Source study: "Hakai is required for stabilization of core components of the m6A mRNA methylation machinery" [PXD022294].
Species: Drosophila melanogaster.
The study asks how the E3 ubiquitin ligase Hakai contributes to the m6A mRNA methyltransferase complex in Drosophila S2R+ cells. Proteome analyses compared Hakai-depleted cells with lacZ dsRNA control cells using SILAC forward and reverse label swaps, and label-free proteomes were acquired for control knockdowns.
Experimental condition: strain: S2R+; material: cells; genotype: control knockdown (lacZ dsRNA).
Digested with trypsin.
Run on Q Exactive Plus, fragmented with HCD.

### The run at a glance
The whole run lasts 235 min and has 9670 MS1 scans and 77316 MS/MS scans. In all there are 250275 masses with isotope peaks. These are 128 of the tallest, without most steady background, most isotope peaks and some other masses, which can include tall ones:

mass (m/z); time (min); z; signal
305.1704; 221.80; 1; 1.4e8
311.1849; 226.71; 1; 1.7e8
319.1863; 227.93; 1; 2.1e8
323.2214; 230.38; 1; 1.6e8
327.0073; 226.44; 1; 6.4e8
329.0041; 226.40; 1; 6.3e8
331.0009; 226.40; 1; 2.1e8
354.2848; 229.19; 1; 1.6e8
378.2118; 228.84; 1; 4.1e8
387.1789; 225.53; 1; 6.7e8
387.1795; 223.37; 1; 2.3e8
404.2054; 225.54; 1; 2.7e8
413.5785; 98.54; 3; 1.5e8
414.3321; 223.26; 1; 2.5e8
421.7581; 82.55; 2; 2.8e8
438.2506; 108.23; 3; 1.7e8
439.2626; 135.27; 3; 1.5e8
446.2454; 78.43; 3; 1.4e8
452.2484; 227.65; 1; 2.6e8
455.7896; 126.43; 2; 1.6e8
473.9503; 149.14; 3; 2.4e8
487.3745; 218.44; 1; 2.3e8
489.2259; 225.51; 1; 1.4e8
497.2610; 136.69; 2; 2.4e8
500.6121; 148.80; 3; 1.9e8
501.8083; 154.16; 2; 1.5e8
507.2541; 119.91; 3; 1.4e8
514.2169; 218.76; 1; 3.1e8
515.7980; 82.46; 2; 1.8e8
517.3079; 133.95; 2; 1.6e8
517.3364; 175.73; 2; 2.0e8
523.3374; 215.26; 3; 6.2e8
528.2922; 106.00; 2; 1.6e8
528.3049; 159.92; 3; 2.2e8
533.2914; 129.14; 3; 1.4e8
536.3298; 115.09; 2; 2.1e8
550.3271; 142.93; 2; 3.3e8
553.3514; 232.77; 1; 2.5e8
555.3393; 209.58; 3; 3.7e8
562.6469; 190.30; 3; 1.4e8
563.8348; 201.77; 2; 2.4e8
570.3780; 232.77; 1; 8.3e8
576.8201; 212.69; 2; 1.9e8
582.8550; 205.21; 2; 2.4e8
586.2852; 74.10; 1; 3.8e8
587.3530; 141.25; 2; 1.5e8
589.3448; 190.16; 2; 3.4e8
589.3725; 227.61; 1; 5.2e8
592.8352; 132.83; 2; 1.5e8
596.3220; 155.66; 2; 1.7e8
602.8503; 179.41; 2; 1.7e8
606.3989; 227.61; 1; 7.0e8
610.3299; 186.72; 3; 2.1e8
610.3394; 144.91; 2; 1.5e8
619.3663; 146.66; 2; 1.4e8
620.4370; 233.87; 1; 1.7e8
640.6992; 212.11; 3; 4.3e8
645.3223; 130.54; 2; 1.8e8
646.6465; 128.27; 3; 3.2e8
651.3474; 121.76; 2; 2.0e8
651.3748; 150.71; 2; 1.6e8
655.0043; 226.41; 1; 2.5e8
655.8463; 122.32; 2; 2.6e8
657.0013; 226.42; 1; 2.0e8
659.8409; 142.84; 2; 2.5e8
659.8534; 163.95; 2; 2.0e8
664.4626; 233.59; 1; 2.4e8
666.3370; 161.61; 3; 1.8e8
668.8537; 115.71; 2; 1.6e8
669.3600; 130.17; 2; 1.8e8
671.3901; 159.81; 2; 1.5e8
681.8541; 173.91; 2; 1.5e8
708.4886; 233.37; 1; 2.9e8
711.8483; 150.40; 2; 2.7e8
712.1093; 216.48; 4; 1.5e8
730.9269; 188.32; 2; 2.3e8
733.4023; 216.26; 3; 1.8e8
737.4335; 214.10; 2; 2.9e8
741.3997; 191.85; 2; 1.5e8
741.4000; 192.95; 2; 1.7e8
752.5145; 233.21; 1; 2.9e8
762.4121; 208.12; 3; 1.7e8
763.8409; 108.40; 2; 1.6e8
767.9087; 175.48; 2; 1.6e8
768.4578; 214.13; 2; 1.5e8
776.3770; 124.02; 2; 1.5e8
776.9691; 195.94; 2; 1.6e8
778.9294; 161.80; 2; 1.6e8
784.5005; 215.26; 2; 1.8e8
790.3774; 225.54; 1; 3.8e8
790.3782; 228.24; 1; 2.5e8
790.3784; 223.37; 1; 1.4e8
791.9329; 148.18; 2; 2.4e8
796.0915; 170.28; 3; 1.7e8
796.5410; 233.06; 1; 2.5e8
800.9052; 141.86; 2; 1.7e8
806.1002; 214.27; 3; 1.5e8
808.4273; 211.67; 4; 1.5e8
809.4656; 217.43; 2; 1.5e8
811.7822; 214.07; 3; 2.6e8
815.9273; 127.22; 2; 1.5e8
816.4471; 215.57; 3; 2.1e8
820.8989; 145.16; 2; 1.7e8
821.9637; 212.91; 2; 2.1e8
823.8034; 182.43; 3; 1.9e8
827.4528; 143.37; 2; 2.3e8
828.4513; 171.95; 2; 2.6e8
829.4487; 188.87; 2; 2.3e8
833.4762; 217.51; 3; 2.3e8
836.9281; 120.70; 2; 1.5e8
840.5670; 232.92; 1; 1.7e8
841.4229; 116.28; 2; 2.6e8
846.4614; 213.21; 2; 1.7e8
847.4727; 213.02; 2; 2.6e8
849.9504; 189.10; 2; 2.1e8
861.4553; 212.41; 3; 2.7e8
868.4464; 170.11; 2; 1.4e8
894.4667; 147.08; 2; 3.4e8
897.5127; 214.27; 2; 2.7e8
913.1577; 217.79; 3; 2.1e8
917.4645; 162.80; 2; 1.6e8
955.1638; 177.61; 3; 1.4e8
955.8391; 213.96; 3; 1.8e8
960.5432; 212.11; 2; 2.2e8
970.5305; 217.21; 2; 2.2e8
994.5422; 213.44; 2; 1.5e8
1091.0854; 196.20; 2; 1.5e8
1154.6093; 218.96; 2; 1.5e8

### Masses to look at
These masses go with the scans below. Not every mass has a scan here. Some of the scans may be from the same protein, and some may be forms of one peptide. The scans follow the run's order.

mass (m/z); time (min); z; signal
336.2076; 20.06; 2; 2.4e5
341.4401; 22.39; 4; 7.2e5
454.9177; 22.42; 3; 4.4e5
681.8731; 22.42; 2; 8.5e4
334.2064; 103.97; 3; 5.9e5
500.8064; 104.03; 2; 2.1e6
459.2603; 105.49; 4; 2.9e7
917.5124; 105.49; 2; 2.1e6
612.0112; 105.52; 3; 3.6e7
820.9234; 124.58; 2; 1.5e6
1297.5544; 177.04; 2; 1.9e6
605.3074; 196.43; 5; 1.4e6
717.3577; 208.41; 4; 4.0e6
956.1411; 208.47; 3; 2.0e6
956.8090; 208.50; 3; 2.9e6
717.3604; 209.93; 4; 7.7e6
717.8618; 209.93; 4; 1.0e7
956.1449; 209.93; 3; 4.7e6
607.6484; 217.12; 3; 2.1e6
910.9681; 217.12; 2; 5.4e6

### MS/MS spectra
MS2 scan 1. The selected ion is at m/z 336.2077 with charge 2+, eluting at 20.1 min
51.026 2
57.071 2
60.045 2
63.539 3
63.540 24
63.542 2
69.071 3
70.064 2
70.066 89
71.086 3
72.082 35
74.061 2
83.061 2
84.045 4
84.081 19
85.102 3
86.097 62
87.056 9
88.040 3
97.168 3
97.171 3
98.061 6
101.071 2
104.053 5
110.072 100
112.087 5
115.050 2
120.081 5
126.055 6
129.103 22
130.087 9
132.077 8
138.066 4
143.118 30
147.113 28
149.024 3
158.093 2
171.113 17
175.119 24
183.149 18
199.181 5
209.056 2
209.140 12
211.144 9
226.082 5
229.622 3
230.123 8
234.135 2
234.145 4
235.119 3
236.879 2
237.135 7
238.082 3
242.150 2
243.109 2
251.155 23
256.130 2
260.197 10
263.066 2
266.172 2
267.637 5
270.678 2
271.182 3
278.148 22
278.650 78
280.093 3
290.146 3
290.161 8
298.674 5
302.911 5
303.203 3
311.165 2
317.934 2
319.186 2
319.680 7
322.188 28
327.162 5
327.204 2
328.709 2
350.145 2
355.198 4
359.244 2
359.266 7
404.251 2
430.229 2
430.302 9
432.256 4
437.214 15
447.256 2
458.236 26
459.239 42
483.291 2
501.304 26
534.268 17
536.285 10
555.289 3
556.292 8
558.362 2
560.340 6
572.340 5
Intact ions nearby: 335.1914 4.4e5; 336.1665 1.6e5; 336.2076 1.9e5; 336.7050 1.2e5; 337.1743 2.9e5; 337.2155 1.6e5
Peptide: VAPTGVK 95%
From: 2-oxoglutarate dehydrogenase, mitochondrial (Ogdh1, Q8IQQ0)
Peak identities:
mz,ion
70.066,imm P
72.082,imm V
74.061,imm T
84.081,imm K-17
129.103,y1-18
130.087,y1-17
143.118,a2
147.113,y1
171.113,b2
242.150,y5-18^2+
251.155,y5^2+
256.130,int. PTG
303.203,y3
327.204,precursor-18^2+
355.198,int. PTGV
404.251,y4
483.291,y5-18
501.304,y5
572.340,y6

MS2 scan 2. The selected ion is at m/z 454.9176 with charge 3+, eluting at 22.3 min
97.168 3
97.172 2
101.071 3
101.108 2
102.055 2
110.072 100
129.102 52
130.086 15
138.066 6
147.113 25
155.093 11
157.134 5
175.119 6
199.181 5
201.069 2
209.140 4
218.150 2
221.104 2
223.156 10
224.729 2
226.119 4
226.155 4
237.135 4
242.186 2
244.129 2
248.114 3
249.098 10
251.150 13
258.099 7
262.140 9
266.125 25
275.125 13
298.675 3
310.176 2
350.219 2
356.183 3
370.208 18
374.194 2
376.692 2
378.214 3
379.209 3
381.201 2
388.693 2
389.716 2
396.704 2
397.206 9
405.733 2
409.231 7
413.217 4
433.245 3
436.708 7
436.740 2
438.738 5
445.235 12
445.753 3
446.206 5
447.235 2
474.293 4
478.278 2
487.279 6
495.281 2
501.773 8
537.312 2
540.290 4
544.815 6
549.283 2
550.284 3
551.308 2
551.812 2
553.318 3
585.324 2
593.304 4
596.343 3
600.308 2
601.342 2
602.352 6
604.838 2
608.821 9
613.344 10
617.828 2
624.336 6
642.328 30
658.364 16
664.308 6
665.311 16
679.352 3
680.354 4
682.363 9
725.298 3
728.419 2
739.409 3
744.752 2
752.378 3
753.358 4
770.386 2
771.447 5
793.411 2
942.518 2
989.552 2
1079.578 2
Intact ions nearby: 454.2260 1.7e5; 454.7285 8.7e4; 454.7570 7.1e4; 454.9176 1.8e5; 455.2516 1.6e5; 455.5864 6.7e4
Peptide: HHVLHHQLVDK 99%
From: 2-oxoglutarate dehydrogenase, mitochondrial (Ogdh1, Q8IQQ0)
Peak identities:
mz,ion
101.071,imm Q
101.108,imm K
110.072,imm H
129.102,y1-18
130.086,y1-17
138.066,b2^2+
147.113,y1
209.140,int. HV-28
237.135,int. HV
244.129,y2-18
262.140,y2
266.125,int. HQ
275.125,b2
350.219,int. HVL
356.183,b3-18
370.208,y6^2+
374.194,b3
381.201,b6^2+
409.231,y10^3+
438.738,y7^2+
445.235,b7^2+
474.293,y4
487.279,b4
495.281,y8^2+
501.773,b8^2+
544.815,y9^2+
551.308,b9^2+
551.812,b9^2+ iso1
585.324,y5-17
596.343,a5
600.308,b10-17^2+
602.352,y5
608.821,b10^2+
613.344,y10^2+
624.336,b5
739.409,y6
989.552,y8
Probable co-eluting peptide: HLGAVGAQR [z=2] - y1 175.119, b2 251.150, b4 379.209, b5 478.278, y6 601.342, y7 658.364, y8 771.447

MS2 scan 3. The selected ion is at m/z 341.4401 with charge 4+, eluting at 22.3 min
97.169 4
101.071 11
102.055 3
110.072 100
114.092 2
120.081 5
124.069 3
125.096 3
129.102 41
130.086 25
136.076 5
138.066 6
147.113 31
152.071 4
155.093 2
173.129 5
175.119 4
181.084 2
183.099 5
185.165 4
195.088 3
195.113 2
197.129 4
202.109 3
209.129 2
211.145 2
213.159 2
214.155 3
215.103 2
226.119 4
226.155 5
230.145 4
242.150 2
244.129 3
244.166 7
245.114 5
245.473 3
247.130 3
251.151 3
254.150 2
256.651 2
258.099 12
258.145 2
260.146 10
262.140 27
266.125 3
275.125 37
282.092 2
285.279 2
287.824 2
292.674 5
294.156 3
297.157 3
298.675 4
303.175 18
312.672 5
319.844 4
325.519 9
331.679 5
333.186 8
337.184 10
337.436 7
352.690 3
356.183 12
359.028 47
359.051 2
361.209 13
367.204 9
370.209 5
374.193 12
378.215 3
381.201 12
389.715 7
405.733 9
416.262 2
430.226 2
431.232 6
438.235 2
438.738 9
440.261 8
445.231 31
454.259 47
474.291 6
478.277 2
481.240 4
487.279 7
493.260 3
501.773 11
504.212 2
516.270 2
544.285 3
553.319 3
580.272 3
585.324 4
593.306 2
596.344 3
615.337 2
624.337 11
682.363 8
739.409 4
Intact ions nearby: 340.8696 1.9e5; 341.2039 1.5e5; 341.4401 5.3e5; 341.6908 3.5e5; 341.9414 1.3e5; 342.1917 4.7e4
Same neutral mass as scan 2, in a different charge state and at about the same time. Shared peaks include scan 2's b7^2+, b8^2+, y1, y2, y4, y6, y6^2+ and y7^2+.
Peptide: HHVLHHQLVDK 99%
From: 2-oxoglutarate dehydrogenase, mitochondrial (Ogdh1, Q8IQQ0)
Peak identities:
mz,ion
101.071,imm Q
110.072,imm H
129.102,y1-18
130.086,y1-17
138.066,b2^2+
147.113,y1
185.165,int. VL-28
213.159,int. VL
214.155,int. QL-28
215.103,int. VD
242.150,int. QL
244.129,y2-18
245.114,y2-17
247.130,a2
251.151,int. LH
262.140,y2
266.125,int. HQ
275.125,b2
292.674,y5-18^2+
297.157,b7^3+
312.672,b5^2+
337.184,precursor-17^4+
337.436,precursor-17^4+ iso1
356.183,b3-18
361.209,y3
370.209,y6^2+
374.193,b3
381.201,b6^2+
430.226,y7-17^2+
438.738,y7^2+
445.231,b7^2+
474.291,y4
478.277,int. HQLV
487.279,b4
493.260,b8-17^2+
501.773,b8^2+
516.270,int. LHHQ
585.324,y5-17
596.344,a5
624.337,b5
739.409,y6

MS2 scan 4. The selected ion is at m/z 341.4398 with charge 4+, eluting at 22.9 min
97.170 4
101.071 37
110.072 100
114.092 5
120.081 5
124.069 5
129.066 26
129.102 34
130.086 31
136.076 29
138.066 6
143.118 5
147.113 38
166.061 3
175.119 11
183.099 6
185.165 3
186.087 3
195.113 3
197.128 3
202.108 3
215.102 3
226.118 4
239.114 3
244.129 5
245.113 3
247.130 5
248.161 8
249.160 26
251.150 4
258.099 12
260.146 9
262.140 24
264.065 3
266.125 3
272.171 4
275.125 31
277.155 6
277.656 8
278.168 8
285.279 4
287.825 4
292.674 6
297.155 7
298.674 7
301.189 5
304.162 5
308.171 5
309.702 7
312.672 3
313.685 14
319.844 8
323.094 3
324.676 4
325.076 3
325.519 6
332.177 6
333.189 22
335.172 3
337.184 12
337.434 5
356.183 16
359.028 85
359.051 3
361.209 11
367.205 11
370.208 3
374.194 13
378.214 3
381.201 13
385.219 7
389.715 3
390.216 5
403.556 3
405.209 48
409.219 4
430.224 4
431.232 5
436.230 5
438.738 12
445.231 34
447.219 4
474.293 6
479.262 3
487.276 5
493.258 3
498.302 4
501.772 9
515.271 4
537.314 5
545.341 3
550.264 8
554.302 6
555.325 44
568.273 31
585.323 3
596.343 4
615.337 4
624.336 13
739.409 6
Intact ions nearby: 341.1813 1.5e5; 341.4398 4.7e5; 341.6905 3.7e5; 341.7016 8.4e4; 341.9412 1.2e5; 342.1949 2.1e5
The same neutral mass as scan 2, in a different charge state. Recurring here: scan 2's b7^2+, b8^2+, y1, y2, y4, y6, y6^2+ and y7^2+.
Peptide: HHVLHHQLVDK 99%
From: 2-oxoglutarate dehydrogenase, mitochondrial (Ogdh1, Q8IQQ0)
Peak identities:
mz,ion
101.071,imm Q
110.072,imm H
129.102,y1-18
130.086,y1-17
138.066,b2^2+
147.113,y1
244.129,y2-18
245.113,y2-17
247.130,a2
262.140,y2
275.125,b2
292.674,y5-18^2+
297.155,b7^3+
312.672,b5^2+
337.184,precursor-17^4+
337.434,precursor-17^4+ iso1
356.183,b3-18
361.209,y3
370.208,y6^2+
374.194,b3
381.201,b6^2+
430.224,y7-17^2+
436.230,b7-18^2+
438.738,y7^2+
445.231,b7^2+
474.293,y4
487.276,b4
493.258,b8-17^2+
501.772,b8^2+
585.323,y5-17
596.343,a5
624.336,b5
739.409,y6

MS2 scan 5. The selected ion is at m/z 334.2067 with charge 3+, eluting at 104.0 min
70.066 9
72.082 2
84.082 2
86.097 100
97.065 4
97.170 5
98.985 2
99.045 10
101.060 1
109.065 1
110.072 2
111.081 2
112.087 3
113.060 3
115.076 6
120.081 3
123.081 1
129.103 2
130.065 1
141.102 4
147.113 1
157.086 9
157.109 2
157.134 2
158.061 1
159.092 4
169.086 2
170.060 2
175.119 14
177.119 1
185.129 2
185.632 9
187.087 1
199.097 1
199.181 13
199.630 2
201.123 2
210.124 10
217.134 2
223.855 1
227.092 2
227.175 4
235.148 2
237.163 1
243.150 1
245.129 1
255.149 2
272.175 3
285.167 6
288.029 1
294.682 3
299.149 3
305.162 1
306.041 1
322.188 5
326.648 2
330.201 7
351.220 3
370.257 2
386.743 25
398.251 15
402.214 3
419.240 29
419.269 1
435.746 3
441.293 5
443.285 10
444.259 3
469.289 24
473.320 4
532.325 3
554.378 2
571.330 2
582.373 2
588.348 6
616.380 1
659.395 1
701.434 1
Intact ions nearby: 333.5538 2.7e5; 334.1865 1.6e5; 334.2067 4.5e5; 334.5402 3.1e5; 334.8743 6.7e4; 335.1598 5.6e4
Peptide: RQIALPFR 99%
From: 2-oxoglutarate dehydrogenase, mitochondrial (Ogdh1, Q8IQQ0)
Peak identities:
mz,ion
70.066,imm P
86.097,imm L/I
112.087,imm R-17
120.081,imm F
157.109,y1-18
157.134,int. IA-28
175.119,y1
185.129,int. IA
199.630,b3^2+
210.124,y3^2+
217.134,int. PF-28
235.148,b4^2+
245.129,int. PF
285.167,b2
305.162,y2-17
322.188,y2
370.257,a3
398.251,b3
402.214,y3-17
419.240,y3
441.293,a4
469.289,b4
532.325,y4
554.378,a5
582.373,b5

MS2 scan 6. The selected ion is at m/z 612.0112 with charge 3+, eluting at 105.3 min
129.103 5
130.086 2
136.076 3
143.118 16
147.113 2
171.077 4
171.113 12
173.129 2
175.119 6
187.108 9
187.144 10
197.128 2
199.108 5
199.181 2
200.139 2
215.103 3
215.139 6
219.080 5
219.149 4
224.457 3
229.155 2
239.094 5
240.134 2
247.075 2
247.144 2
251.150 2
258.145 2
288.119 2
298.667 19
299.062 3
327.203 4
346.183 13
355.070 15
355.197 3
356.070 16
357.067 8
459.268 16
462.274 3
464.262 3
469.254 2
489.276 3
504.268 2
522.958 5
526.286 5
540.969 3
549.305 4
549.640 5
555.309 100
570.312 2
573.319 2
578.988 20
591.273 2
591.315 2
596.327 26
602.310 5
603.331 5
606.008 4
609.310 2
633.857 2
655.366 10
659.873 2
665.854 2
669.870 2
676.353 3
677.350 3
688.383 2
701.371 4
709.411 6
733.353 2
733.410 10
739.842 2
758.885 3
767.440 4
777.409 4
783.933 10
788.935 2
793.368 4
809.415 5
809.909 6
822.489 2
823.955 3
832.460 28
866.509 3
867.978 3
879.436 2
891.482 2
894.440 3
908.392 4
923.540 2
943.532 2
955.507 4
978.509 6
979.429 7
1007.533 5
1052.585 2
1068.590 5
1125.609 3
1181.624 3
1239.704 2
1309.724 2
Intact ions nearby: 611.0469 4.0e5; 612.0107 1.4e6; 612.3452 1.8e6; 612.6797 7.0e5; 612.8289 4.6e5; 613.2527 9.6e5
Relative to scan 1, this peptide measures about 1162.61 Da heavier. Recurring here: that scan's b2. Shifted by that mass, divided by the ion's charge: scan 1's y1 to 1309.724 (y11 here), y5^2+ to 832.460 (y15^2+ here).
Peptide: VAPTGVKEETLIHIGNR 99%
From: 2-oxoglutarate dehydrogenase, mitochondrial (Ogdh1, Q8IQQ0)
Peak identities:
mz,ion
143.118,a2
171.113,b2
175.119,y1
240.134,int. TGV-18
258.145,int. TGV
298.667,y5^2+
327.203,b7^2+
346.183,y3
355.197,int. PTGV
459.268,y4
462.274,y8^2+
522.958,y14^3+
555.309,y15^3+
578.988,y16^3+
591.315,y10^2+
596.327,y5
606.008,precursor-18^3+
655.366,y11^2+
688.383,b13^2+
709.411,y6
733.410,y13^2+
783.933,y14^2+
822.489,y7
832.460,y15^2+
867.978,y16^2+
923.540,y8
1052.585,y9
1125.609,b11
1181.624,y10
1309.724,y11

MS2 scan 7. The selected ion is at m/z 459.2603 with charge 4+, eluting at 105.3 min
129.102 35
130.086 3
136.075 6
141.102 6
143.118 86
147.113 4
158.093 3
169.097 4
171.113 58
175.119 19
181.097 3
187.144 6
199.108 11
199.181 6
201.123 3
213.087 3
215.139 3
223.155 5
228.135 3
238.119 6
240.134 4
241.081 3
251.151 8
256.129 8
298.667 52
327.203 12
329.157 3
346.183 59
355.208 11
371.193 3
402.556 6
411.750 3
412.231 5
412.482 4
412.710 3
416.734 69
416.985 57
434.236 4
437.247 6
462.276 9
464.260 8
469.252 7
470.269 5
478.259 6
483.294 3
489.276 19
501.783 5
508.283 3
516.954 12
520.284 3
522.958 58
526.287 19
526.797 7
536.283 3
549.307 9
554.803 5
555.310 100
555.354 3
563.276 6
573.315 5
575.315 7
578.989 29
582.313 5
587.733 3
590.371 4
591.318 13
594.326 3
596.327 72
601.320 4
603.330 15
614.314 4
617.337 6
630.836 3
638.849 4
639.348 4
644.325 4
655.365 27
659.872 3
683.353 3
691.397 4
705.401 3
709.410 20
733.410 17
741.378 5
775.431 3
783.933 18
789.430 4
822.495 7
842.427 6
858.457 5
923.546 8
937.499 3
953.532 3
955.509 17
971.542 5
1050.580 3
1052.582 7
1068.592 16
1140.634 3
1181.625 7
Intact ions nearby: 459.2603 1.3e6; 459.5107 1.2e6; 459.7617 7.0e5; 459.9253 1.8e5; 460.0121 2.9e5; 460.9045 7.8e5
Same neutral mass as scan 6, at another charge and at about the same time. Shared peaks include that scan's y10, y10^2+, y11^2+, y13^2+, y14^2+, y14^3+, y15^3+ and y16^3+.
Peptide: VAPTGVKEETLIHIGNR 99%
From: 2-oxoglutarate dehydrogenase, mitochondrial (Ogdh1, Q8IQQ0)
Peak identities:
mz,ion
141.102,int. AP-28
143.118,a2
158.093,y1-17
169.097,int. AP
171.113,b2
175.119,y1
181.097,int. PT-18
187.144,int. TL-28
199.108,int. PT
215.139,int. TL
223.155,int. IH-28
238.119,int. PTG-18
251.151,int. IH
256.129,int. PTG
298.667,y5^2+
327.203,b7^2+
329.157,y3-17
346.183,y3
355.208,y6^2+
411.750,y7^2+
416.734,y15^4+
416.985,y15^4+ iso1
437.247,y11^3+
462.276,y8^2+
470.269,y12^3+
483.294,int. PTGVK
489.276,y13^3+
522.958,y14^3+
526.797,y9^2+
554.803,b11-17^2+
555.310,y15^3+
578.989,y16^3+
582.313,y10-18^2+
591.318,y10^2+
596.327,y5
655.365,y11^2+
709.410,y6
733.410,y13^2+
783.933,y14^2+
822.495,y7
923.546,y8
1052.582,y9
1181.625,y10
Probable co-eluting peptide: EHGLVFMETSAR [z=3] - y4 434.236, b5 536.283, y5 563.276, b6 683.353

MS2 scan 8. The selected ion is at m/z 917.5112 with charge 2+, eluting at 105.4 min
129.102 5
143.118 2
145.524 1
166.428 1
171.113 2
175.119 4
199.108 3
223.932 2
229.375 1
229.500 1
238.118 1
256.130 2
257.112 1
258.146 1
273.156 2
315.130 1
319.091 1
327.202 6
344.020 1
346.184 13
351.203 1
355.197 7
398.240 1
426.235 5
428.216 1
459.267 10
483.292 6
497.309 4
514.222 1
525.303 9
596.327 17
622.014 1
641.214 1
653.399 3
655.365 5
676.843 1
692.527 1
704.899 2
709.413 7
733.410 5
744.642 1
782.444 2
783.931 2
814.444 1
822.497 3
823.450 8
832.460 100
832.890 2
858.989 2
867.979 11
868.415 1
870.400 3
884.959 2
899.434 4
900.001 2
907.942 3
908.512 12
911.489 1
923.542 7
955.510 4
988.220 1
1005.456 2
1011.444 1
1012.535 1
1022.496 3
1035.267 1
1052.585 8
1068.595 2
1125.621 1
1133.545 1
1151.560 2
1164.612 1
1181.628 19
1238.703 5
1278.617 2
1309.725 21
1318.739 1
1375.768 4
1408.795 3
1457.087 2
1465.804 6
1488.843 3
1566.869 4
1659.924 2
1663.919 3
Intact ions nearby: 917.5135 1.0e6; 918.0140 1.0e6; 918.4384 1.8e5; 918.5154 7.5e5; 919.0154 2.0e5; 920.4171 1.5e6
The same neutral mass as scan 6, in a different charge state and at about the same time. The peaks in common include that scan's y9, y10, y11, y11^2+, y13^2+, y14^2+, y15^2+ and y16^2+.
Peptide: VAPTGVKEETLIHIGNR 99%
From: 2-oxoglutarate dehydrogenase, mitochondrial (Ogdh1, Q8IQQ0)
Peak identities:
mz,ion
143.118,a2
171.113,b2
175.119,y1
199.108,int. PT
238.118,int. PTG-18
256.130,int. PTG
258.146,int. KE
346.184,y3
351.203,b4-18
355.197,int. PTGV
398.240,a5
426.235,b5
459.267,y4
483.292,int. PTGVK
497.309,a6
525.303,b6
596.327,y5
653.399,b7
655.365,y11^2+
704.899,y12^2+
709.413,y6
733.410,y13^2+
782.444,b8
783.931,y14^2+
822.497,y7
823.450,y15-18^2+
832.460,y15^2+
867.979,y16^2+
908.512,precursor-18^2+
911.489,b9
923.542,y8
1012.535,b10
1052.585,y9
1125.621,b11
1164.612,y10-17
1181.628,y10
1238.703,b12
1309.725,y11
1375.768,b13
1408.795,y12
1465.804,y13
1488.843,b14
1566.869,y14
1663.919,y15
Probable co-eluting peptide: ADQLEQGASQFEQQAGK [z=2] - b3 315.130, b4 428.216, y9 1022.496, y12 1278.617

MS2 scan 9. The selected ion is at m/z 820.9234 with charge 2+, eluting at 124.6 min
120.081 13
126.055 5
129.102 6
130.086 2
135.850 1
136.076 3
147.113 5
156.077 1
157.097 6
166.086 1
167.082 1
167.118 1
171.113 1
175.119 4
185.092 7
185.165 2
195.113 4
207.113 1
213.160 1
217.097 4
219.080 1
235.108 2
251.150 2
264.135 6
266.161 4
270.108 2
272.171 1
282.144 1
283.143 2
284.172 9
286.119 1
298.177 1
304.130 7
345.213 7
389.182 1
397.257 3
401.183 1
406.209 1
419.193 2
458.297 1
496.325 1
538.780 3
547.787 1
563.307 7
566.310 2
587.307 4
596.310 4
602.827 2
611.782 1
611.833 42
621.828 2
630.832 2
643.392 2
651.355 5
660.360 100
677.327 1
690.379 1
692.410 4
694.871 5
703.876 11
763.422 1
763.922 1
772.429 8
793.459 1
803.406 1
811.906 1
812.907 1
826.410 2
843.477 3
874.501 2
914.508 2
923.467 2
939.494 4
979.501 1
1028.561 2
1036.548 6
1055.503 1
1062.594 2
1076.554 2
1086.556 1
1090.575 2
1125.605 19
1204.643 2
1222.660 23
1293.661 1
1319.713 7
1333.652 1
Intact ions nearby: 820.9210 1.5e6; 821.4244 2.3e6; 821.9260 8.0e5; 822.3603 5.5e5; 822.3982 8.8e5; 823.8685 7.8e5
Peptide: FSSPPPNAAEFVIHK 99%
From: 2-oxoglutarate dehydrogenase, mitochondrial (Ogdh1, Q8IQQ0)
Peak identities:
mz,ion
120.081,imm F
129.102,y1-18
130.086,y1-17
147.113,y1
157.097,int. SP-28
167.082,int. SP-18
167.118,int. PP-28
185.092,int. SP
185.165,int. VI-28
195.113,int. PP
207.113,a2
213.160,int. VI
217.097,b2-18
235.108,b2
251.150,int. IH
264.135,int. SPP-18
266.161,y2-18
282.144,int. SPP
283.143,int. PNA
284.172,y2
304.130,b3-18
397.257,y3
401.183,b4-18
406.209,int. PPPN
419.193,b4
496.325,y4
563.307,y10^2+
602.827,y11-18^2+
611.833,y11^2+
643.392,y5
651.355,y12-18^2+
660.360,y12^2+
694.871,y13-18^2+
703.876,y13^2+
772.429,y6
843.477,y7
914.508,y8
1028.561,y9
1125.605,y10
1204.643,y11-18
1222.660,y11
1319.713,y12

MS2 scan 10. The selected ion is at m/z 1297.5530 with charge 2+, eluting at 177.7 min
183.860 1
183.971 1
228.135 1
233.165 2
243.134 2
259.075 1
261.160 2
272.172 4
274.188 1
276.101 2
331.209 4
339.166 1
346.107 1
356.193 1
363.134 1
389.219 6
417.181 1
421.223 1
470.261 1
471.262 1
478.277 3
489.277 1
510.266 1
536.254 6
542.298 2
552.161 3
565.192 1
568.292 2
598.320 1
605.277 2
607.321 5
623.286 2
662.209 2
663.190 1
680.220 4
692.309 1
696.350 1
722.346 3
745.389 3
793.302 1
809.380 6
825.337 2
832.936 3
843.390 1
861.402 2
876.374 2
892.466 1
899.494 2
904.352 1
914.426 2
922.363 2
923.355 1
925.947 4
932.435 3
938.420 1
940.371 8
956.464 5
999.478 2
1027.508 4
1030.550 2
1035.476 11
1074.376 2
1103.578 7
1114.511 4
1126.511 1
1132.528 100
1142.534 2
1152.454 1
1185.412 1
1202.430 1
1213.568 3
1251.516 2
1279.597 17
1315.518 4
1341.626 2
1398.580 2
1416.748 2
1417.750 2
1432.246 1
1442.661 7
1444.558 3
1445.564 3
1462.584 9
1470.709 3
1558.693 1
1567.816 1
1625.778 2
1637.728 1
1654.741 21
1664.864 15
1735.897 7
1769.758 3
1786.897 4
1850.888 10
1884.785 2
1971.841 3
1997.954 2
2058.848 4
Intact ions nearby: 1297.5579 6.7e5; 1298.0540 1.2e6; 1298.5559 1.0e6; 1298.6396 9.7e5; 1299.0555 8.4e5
Peptide: FLQM[Oxidation]SSDDPDYFPPESDEFGVR 99%
From: 2-oxoglutarate dehydrogenase, mitochondrial (Ogdh1, Q8IQQ0)
Peak identities:
mz,ion
233.165,a2
261.160,b2
274.188,y2
276.101,int. QM[Oxidation]
331.209,y3
363.134,int. QM[Oxidation]S
389.219,b3
478.277,y4
536.254,b4
605.277,b5-18
607.321,y5
623.286,b5
692.309,b6-18
722.346,y6
809.380,y7
876.374,y15-18^2+
922.363,b8-18
938.420,y8
940.371,b8
1035.476,y9
1114.511,y10-18
1132.528,y10
1152.454,b10
1251.516,b11-64
1279.597,y11
1315.518,b11
1398.580,b12-64
1442.661,y12
1445.564,b12-17
1462.584,b12
1637.728,y14-17
1654.741,y14
1769.758,y15
1884.785,y16
1971.841,y17
2058.848,y18

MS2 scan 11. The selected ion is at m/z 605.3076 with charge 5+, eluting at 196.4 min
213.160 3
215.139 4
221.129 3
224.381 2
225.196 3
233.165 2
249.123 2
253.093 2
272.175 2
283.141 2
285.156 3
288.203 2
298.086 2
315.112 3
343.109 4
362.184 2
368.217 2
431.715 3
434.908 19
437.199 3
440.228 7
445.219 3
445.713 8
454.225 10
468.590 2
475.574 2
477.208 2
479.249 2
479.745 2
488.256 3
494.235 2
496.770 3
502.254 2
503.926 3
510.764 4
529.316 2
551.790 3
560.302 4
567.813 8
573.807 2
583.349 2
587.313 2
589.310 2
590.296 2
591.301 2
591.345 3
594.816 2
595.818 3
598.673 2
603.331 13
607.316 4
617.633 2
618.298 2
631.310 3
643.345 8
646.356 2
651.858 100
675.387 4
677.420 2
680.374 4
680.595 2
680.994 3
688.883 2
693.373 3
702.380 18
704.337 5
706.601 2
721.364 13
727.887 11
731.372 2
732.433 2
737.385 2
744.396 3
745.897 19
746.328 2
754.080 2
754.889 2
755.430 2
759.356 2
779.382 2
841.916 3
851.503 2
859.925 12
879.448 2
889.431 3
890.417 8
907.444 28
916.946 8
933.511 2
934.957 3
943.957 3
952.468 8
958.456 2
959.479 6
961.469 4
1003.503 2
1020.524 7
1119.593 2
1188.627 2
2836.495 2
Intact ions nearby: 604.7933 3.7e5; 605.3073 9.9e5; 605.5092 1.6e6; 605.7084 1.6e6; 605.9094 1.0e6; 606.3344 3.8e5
Peptide: QLHDINWIVANC[Nethylmaleimide]STPANYYHILRR 99%
From: 2-oxoglutarate dehydrogenase, mitochondrial (Ogdh1, Q8IQQ0)
Peak identities:
mz,ion
213.160,int. IV
253.093,int. HD
283.141,int. PAN
285.156,int. VAN
315.112,int. NC[Nethylmaleimide]-28
343.109,int. NC[Nethylmaleimide]
362.184,b3-17
434.908,y10^3+
445.219,b7-18^2+
445.713,b7-17^2+
454.225,b7^2+
468.590,y11^3+
477.208,b4-17
494.235,b4
502.254,b8-17^2+
510.764,b8^2+
551.790,b9-17^2+
560.302,b9^2+
567.813,y8^2+
589.310,b5-18
590.296,b5-17
594.816,y9-17^2+
595.818,b10^2+
603.331,y9^2+
607.316,b5
643.345,y10-17^2+
651.858,y10^2+
677.420,y5-17
693.373,y11-18^2+
702.380,y11^2+
704.337,b6-17
721.364,b6
737.385,y12-17^2+
745.897,y12^2+
746.328,int. PANYYH
859.925,y13^2+
879.448,a7
889.431,b7-18
890.417,b7-17
907.444,b7
916.946,y14^2+
943.957,y15-17^2+
952.468,y15^2+
1003.503,b8-17
1020.524,b8
1119.593,b9
1188.627,y9-17

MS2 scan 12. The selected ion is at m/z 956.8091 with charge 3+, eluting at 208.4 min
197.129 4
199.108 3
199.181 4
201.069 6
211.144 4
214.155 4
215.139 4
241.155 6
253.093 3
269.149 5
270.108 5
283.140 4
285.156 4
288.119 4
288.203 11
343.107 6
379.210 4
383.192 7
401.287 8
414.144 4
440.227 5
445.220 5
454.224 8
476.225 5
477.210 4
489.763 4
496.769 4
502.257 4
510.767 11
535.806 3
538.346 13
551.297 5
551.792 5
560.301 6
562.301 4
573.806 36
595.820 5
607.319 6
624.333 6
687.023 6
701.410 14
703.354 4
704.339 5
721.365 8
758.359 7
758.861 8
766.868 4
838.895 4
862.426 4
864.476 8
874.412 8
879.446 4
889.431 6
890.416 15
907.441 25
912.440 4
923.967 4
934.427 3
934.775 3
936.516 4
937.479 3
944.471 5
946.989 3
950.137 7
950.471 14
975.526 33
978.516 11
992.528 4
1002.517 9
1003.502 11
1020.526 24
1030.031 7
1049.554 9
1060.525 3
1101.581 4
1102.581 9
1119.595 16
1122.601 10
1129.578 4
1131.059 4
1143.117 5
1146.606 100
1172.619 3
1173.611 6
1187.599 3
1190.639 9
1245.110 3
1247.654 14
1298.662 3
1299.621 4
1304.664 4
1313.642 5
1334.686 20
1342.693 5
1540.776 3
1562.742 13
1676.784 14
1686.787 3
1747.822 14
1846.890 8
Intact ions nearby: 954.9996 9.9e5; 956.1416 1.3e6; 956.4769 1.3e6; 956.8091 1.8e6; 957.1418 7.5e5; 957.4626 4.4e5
Peptide: QLHDINWIVANC[Nethylmaleimide]STPANYYHILR picked at isotope +2 99%
From: 2-oxoglutarate dehydrogenase, mitochondrial (Ogdh1, Q8IQQ0)
Peak identities:
mz,ion
199.108,int. TP
214.155,a2
253.093,int. HD
283.140,int. PAN
285.156,int. VAN
288.203,y2
343.107,int. NC[Nethylmaleimide]
379.210,b3
401.287,y3
414.144,int. ANC[Nethylmaleimide]
445.220,b7-18^2+
454.224,b7^2+
476.225,b4-18
477.210,b4-17
489.763,y7^2+
502.257,b8-17^2+
510.767,b8^2+
538.346,y4
551.297,b9-18^2+
551.792,b9-17^2+
560.301,b9^2+
573.806,y9^2+
595.820,b10^2+
607.319,b5
624.333,y10^2+
701.410,y5
703.354,b6-18
704.339,b6-17
721.365,b6
758.359,b12-17^2+
758.861,b12-17^2+ iso1
766.868,b12^2+
838.895,y13^2+
864.476,y6
874.412,y14^2+
879.446,a7
889.431,b7-18
890.416,b7-17
907.441,b7
950.137,precursor-18^3+
950.471,precursor-17^3+
978.516,y7
992.528,a8
1002.517,b8-18
1003.502,b8-17
1020.526,b8
1049.554,y8
1101.581,b9-18
1102.581,b9-18 iso1
1119.595,b9
1129.578,y9-17
1146.606,y9
1172.619,b10-18
1173.611,b10-17
1190.639,b10
1247.654,y10
1304.664,b11
1334.686,y11
1562.742,y12
1676.784,y13
1747.822,y14
1846.890,y15

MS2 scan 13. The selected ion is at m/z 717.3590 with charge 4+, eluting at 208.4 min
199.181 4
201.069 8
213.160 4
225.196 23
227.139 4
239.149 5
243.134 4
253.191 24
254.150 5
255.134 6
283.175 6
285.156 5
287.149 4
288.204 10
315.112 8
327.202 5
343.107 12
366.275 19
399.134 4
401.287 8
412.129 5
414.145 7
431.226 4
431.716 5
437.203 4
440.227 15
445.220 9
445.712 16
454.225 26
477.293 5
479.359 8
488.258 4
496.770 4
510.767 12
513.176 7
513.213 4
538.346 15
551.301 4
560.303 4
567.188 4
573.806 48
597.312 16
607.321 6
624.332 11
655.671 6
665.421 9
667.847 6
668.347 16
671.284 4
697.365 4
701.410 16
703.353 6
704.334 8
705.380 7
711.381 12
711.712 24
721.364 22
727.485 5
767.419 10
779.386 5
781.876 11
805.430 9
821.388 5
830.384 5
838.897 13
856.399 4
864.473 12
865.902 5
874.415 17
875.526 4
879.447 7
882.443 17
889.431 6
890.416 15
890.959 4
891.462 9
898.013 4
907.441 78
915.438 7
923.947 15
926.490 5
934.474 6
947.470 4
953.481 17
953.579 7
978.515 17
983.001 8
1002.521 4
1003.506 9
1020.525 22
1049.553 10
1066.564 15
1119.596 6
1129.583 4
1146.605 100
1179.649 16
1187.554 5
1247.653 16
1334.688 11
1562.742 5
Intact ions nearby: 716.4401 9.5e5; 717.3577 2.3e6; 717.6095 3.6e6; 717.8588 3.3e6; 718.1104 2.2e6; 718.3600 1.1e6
Against scan 11, the neutral mass is about 156.09 Da lighter. The peaks in common include that scan's b5, b6, b7, b7^2+, b8, b8^2+, b9 and b9^2+. Moved by the same mass, divided by the ion's charge: that scan's y10^2+ to 573.806 (y9^2+ here), y11^2+ to 624.332 (y10^2+ here), y12^2+ to 667.847 (y11^2+ here), y13^2+ to 781.876 (y12^2+ here), y14^2+ to 838.897 (y13^2+ here).
Peptide: QLHDINWIVANC[Nethylmaleimide]STPANYYHILR 99%
From: 2-oxoglutarate dehydrogenase, mitochondrial (Ogdh1, Q8IQQ0)
Peak identities:
mz,ion
213.160,int. IV
285.156,int. VAN
288.204,y2
315.112,int. NC[Nethylmaleimide]-28
343.107,int. NC[Nethylmaleimide]
401.287,y3
414.145,int. ANC[Nethylmaleimide]
445.220,b7-18^2+
445.712,b7-17^2+
454.225,b7^2+
510.767,b8^2+
513.213,int. VANC[Nethylmaleimide]
538.346,y4
551.301,b9-18^2+
560.303,b9^2+
573.806,y9^2+
607.321,b5
624.332,y10^2+
667.847,y11^2+
701.410,y5
703.353,b6-18
704.334,b6-17
721.364,b6
781.876,y12^2+
830.384,y13-17^2+
838.897,y13^2+
864.473,y6
865.902,y14-17^2+
874.415,y14^2+
879.447,a7
889.431,b7-18
890.416,b7-17
907.441,b7
915.438,y15-17^2+
923.947,y15^2+
978.515,y7
1002.521,b8-18
1003.506,b8-17
1020.525,b8
1049.553,y8
1119.596,b9
1129.583,y9-17
1146.605,y9
1247.653,y10
1334.688,y11
1562.742,y12

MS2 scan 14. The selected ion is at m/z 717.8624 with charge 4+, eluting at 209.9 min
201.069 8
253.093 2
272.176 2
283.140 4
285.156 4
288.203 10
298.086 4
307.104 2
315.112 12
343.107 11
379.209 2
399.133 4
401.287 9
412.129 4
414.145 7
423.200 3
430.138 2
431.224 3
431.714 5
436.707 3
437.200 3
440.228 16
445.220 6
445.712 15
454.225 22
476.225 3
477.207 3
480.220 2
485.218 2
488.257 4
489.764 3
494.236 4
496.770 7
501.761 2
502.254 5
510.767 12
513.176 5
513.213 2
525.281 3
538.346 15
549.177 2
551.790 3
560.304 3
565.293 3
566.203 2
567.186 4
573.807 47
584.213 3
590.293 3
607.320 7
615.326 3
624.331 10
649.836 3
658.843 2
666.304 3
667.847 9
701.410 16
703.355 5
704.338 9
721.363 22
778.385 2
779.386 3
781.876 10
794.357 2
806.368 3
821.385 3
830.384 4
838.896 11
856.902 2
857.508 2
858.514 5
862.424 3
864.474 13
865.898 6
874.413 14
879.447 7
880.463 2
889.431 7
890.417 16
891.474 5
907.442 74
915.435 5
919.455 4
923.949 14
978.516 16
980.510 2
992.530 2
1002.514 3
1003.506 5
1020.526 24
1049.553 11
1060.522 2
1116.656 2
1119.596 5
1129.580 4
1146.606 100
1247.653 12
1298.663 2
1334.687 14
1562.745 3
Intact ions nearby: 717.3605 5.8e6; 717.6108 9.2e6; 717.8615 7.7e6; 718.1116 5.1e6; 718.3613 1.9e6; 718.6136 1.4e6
Peptide: QLHDINWIVANC[Nethylmaleimide]STPANYYHILR picked at isotope +2 99%
From: 2-oxoglutarate dehydrogenase, mitochondrial (Ogdh1, Q8IQQ0)
Peak identities:
mz,ion
253.093,int. HD
283.140,int. PAN
285.156,int. VAN
288.203,y2
315.112,int. NC[Nethylmaleimide]-28
343.107,int. NC[Nethylmaleimide]
379.209,b3
401.287,y3
412.129,int. NC[Nethylmaleimide]S-18
414.145,int. ANC[Nethylmaleimide]
430.138,int. NC[Nethylmaleimide]S
445.220,b7-18^2+
445.712,b7-17^2+
454.225,b7^2+
476.225,b4-18
477.207,b4-17
480.220,int. HDIN
489.764,y7^2+
494.236,b4
501.761,b8-18^2+
502.254,b8-17^2+
510.767,b8^2+
513.213,int. VANC[Nethylmaleimide]
525.281,y8^2+
538.346,y4
551.790,b9-17^2+
560.304,b9^2+
565.293,y9-17^2+
573.807,y9^2+
590.293,b5-17
607.320,b5
615.326,y10-18^2+
624.331,y10^2+
658.843,y11-18^2+
667.847,y11^2+
701.410,y5
703.355,b6-18
704.338,b6-17
721.363,b6
781.876,y12^2+
830.384,y13-17^2+
838.896,y13^2+
864.474,y6
865.898,y14-17^2+
874.413,y14^2+
879.447,a7
889.431,b7-18
890.417,b7-17
907.442,b7
915.435,y15-17^2+
923.949,y15^2+
978.516,y7
992.530,a8
1002.514,b8-18
1003.506,b8-17
1020.526,b8
1049.553,y8
1119.596,b9
1129.580,y9-17
1146.606,y9
1247.653,y10
1334.687,y11
1562.745,y12

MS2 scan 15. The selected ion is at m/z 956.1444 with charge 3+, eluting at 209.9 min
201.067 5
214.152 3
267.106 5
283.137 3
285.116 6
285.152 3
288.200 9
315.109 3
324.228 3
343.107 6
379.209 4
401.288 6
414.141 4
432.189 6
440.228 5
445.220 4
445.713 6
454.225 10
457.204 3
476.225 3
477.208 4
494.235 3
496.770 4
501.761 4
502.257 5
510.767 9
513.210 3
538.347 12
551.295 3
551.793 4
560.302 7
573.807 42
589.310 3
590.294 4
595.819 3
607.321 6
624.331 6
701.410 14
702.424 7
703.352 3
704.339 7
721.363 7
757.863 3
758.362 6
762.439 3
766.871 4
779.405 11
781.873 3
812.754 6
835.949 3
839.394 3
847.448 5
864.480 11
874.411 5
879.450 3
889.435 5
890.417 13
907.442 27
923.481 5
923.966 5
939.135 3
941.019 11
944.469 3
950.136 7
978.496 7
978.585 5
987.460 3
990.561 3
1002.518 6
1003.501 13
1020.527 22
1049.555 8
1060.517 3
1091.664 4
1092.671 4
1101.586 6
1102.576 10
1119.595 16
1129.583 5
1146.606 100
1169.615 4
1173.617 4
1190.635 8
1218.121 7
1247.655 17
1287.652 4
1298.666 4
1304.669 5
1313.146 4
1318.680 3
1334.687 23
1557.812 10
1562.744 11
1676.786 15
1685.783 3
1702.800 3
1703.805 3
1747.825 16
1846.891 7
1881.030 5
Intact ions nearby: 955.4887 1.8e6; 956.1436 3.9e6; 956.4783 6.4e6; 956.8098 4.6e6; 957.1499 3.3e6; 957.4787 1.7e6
The same neutral mass as scan 13, at another charge, but 2 min later. Shared peaks include scan 13's y9, y9^2+, y10, y10^2+, y11, y12, y12^2+ and y14^2+.
Peptide: QLHDINWIVANC[Nethylmaleimide]STPANYYHILR 99%
From: 2-oxoglutarate dehydrogenase, mitochondrial (Ogdh1, Q8IQQ0)
Peak identities:
mz,ion
214.152,a2
288.200,y2
343.107,int. NC[Nethylmaleimide]
379.209,b3
401.288,y3
445.220,b7-18^2+
445.713,b7-17^2+
454.225,b7^2+
476.225,b4-18
477.208,b4-17
494.235,b4
501.761,b8-18^2+
502.257,b8-17^2+
510.767,b8^2+
513.210,int. VANC[Nethylmaleimide]
538.347,y4
551.295,b9-18^2+
551.793,b9-17^2+
560.302,b9^2+
573.807,y9^2+
589.310,b5-18
590.294,b5-17
595.819,b10^2+
607.321,b5
624.331,y10^2+
701.410,y5
703.352,b6-18
704.339,b6-17
721.363,b6
757.863,b12-18^2+
758.362,b12-17^2+
766.871,b12^2+
781.873,y12^2+
847.448,y6-17
864.480,y6
874.411,y14^2+
879.450,a7
889.435,b7-18
890.417,b7-17
907.442,b7
950.136,precursor-18^3+
1002.518,b8-18
1003.501,b8-17
1020.527,b8
1049.555,y8
1101.586,b9-18
1102.576,b9-17
1119.595,b9
1129.583,y9-17
1146.606,y9
1173.617,b10-17
1190.635,b10
1247.655,y10
1287.652,b11-17
1304.669,b11
1313.146,y21^2+
1334.687,y11
1562.744,y12
1676.786,y13
1702.800,b14-18
1703.805,b14-18 iso1
1747.825,y14
1846.891,y15

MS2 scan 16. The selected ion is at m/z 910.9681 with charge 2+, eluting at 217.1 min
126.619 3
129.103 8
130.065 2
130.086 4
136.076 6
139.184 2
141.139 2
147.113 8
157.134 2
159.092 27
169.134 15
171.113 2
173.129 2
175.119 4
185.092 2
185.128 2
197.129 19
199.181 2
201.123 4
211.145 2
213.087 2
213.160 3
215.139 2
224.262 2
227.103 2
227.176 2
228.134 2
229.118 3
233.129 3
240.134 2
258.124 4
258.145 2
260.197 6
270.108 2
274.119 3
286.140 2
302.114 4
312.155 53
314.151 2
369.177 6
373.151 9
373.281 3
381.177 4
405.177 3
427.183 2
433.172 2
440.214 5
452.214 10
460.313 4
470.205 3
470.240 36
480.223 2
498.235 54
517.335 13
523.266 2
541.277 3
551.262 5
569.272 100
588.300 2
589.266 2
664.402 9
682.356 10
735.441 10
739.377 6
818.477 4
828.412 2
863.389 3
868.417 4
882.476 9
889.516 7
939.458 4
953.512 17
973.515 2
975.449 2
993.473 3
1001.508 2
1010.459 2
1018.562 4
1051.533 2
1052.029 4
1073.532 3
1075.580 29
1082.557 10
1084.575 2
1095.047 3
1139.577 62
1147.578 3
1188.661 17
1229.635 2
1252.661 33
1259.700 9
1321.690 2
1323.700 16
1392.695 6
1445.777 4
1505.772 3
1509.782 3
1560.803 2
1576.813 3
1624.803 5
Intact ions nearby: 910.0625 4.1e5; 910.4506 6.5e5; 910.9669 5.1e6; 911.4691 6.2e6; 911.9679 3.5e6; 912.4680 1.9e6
Peptide: [Delta:H(2)C(2)]-VADWALGEAM[Oxidation]AFGSLLK 90%
From: 2-oxoglutarate dehydrogenase, mitochondrial (Ogdh1, Q8IQQ0)
Peak identities:
mz,ion
129.103,y1-18
130.086,y1-17
147.113,y1
157.134,int. AL-28
159.092,imm W
169.134,a2
171.113,int. LG
173.129,int. SL-28
185.128,int. AL
197.129,b2
199.181,int. LL-28
201.123,int. SL
227.176,int. LL
240.134,int. GSL-18
258.124,int. WA
258.145,int. GSL
260.197,y2
274.119,int. DW-28
302.114,int. DW
312.155,b3
373.151,int. ADW
373.281,y3
460.313,y4
470.240,a4
480.223,b4-18
498.235,b4
517.335,y5
541.277,a5
551.262,b5-18
569.272,b5
664.402,y6
682.356,b6
735.441,y7
739.377,b7
818.477,y8-64
868.417,b8
882.476,y8
889.516,y9-64
939.458,b9
953.512,y9
1018.562,y10-64
1075.580,y11-64
1082.557,y10
1139.577,y11
1188.661,y12-64
1252.661,y12
1259.700,y13-64
1323.700,y13
1445.777,y14-64
1509.782,y14
1560.803,y15-64
1624.803,y15

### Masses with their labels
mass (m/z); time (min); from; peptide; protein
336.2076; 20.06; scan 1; VAPTGVK; Ogdh1
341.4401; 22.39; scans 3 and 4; HHVLHHQLVDK; Ogdh1
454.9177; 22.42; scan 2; HHVLHHQLVDK; Ogdh1
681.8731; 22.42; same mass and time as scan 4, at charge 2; HHVLHHQLVDK; Ogdh1
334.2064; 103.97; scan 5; RQIALPFR; Ogdh1
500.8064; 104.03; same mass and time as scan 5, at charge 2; RQIALPFR; Ogdh1
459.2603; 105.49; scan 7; VAPTGVKEETLIHIGNR; Ogdh1
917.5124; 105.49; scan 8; VAPTGVKEETLIHIGNR; Ogdh1
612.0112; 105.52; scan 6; VAPTGVKEETLIHIGNR; Ogdh1
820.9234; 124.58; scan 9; FSSPPPNAAEFVIHK; Ogdh1
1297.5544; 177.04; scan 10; FLQM[Oxidation]SSDDPDYFPPESDEFGVR; Ogdh1
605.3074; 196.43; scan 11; QLHDINWIVANC[Nethylmaleimide]STPANYYHILRR; Ogdh1
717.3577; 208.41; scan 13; QLHDINWIVANC[Nethylmaleimide]STPANYYHILR; Ogdh1
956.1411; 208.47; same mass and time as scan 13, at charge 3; QLHDINWIVANC[Nethylmaleimide]STPANYYHILR; Ogdh1
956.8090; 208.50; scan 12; QLHDINWIVANC[Nethylmaleimide]STPANYYHILR picked at isotope +2; Ogdh1
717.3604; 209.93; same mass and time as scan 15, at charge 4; QLHDINWIVANC[Nethylmaleimide]STPANYYHILR; Ogdh1
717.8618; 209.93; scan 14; QLHDINWIVANC[Nethylmaleimide]STPANYYHILR picked at isotope +2; Ogdh1
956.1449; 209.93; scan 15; QLHDINWIVANC[Nethylmaleimide]STPANYYHILR; Ogdh1
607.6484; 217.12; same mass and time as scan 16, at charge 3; [Delta:H(2)C(2)]-VADWALGEAM[Oxidation]AFGSLLK; Ogdh1
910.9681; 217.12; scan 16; [Delta:H(2)C(2)]-VADWALGEAM[Oxidation]AFGSLLK; Ogdh1

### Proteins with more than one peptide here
- Scans 1, 2, 3, 4, 5, 6, 7, 8, 9, 10, 11, 12, 13, 14, 15 and 16: 9 peptides of 2-oxoglutarate dehydrogenase, mitochondrial (Ogdh1, Q8IQQ0). These scans cover residues 604-635, 652-668, 689-699 and 800-852 of its 1017 residues.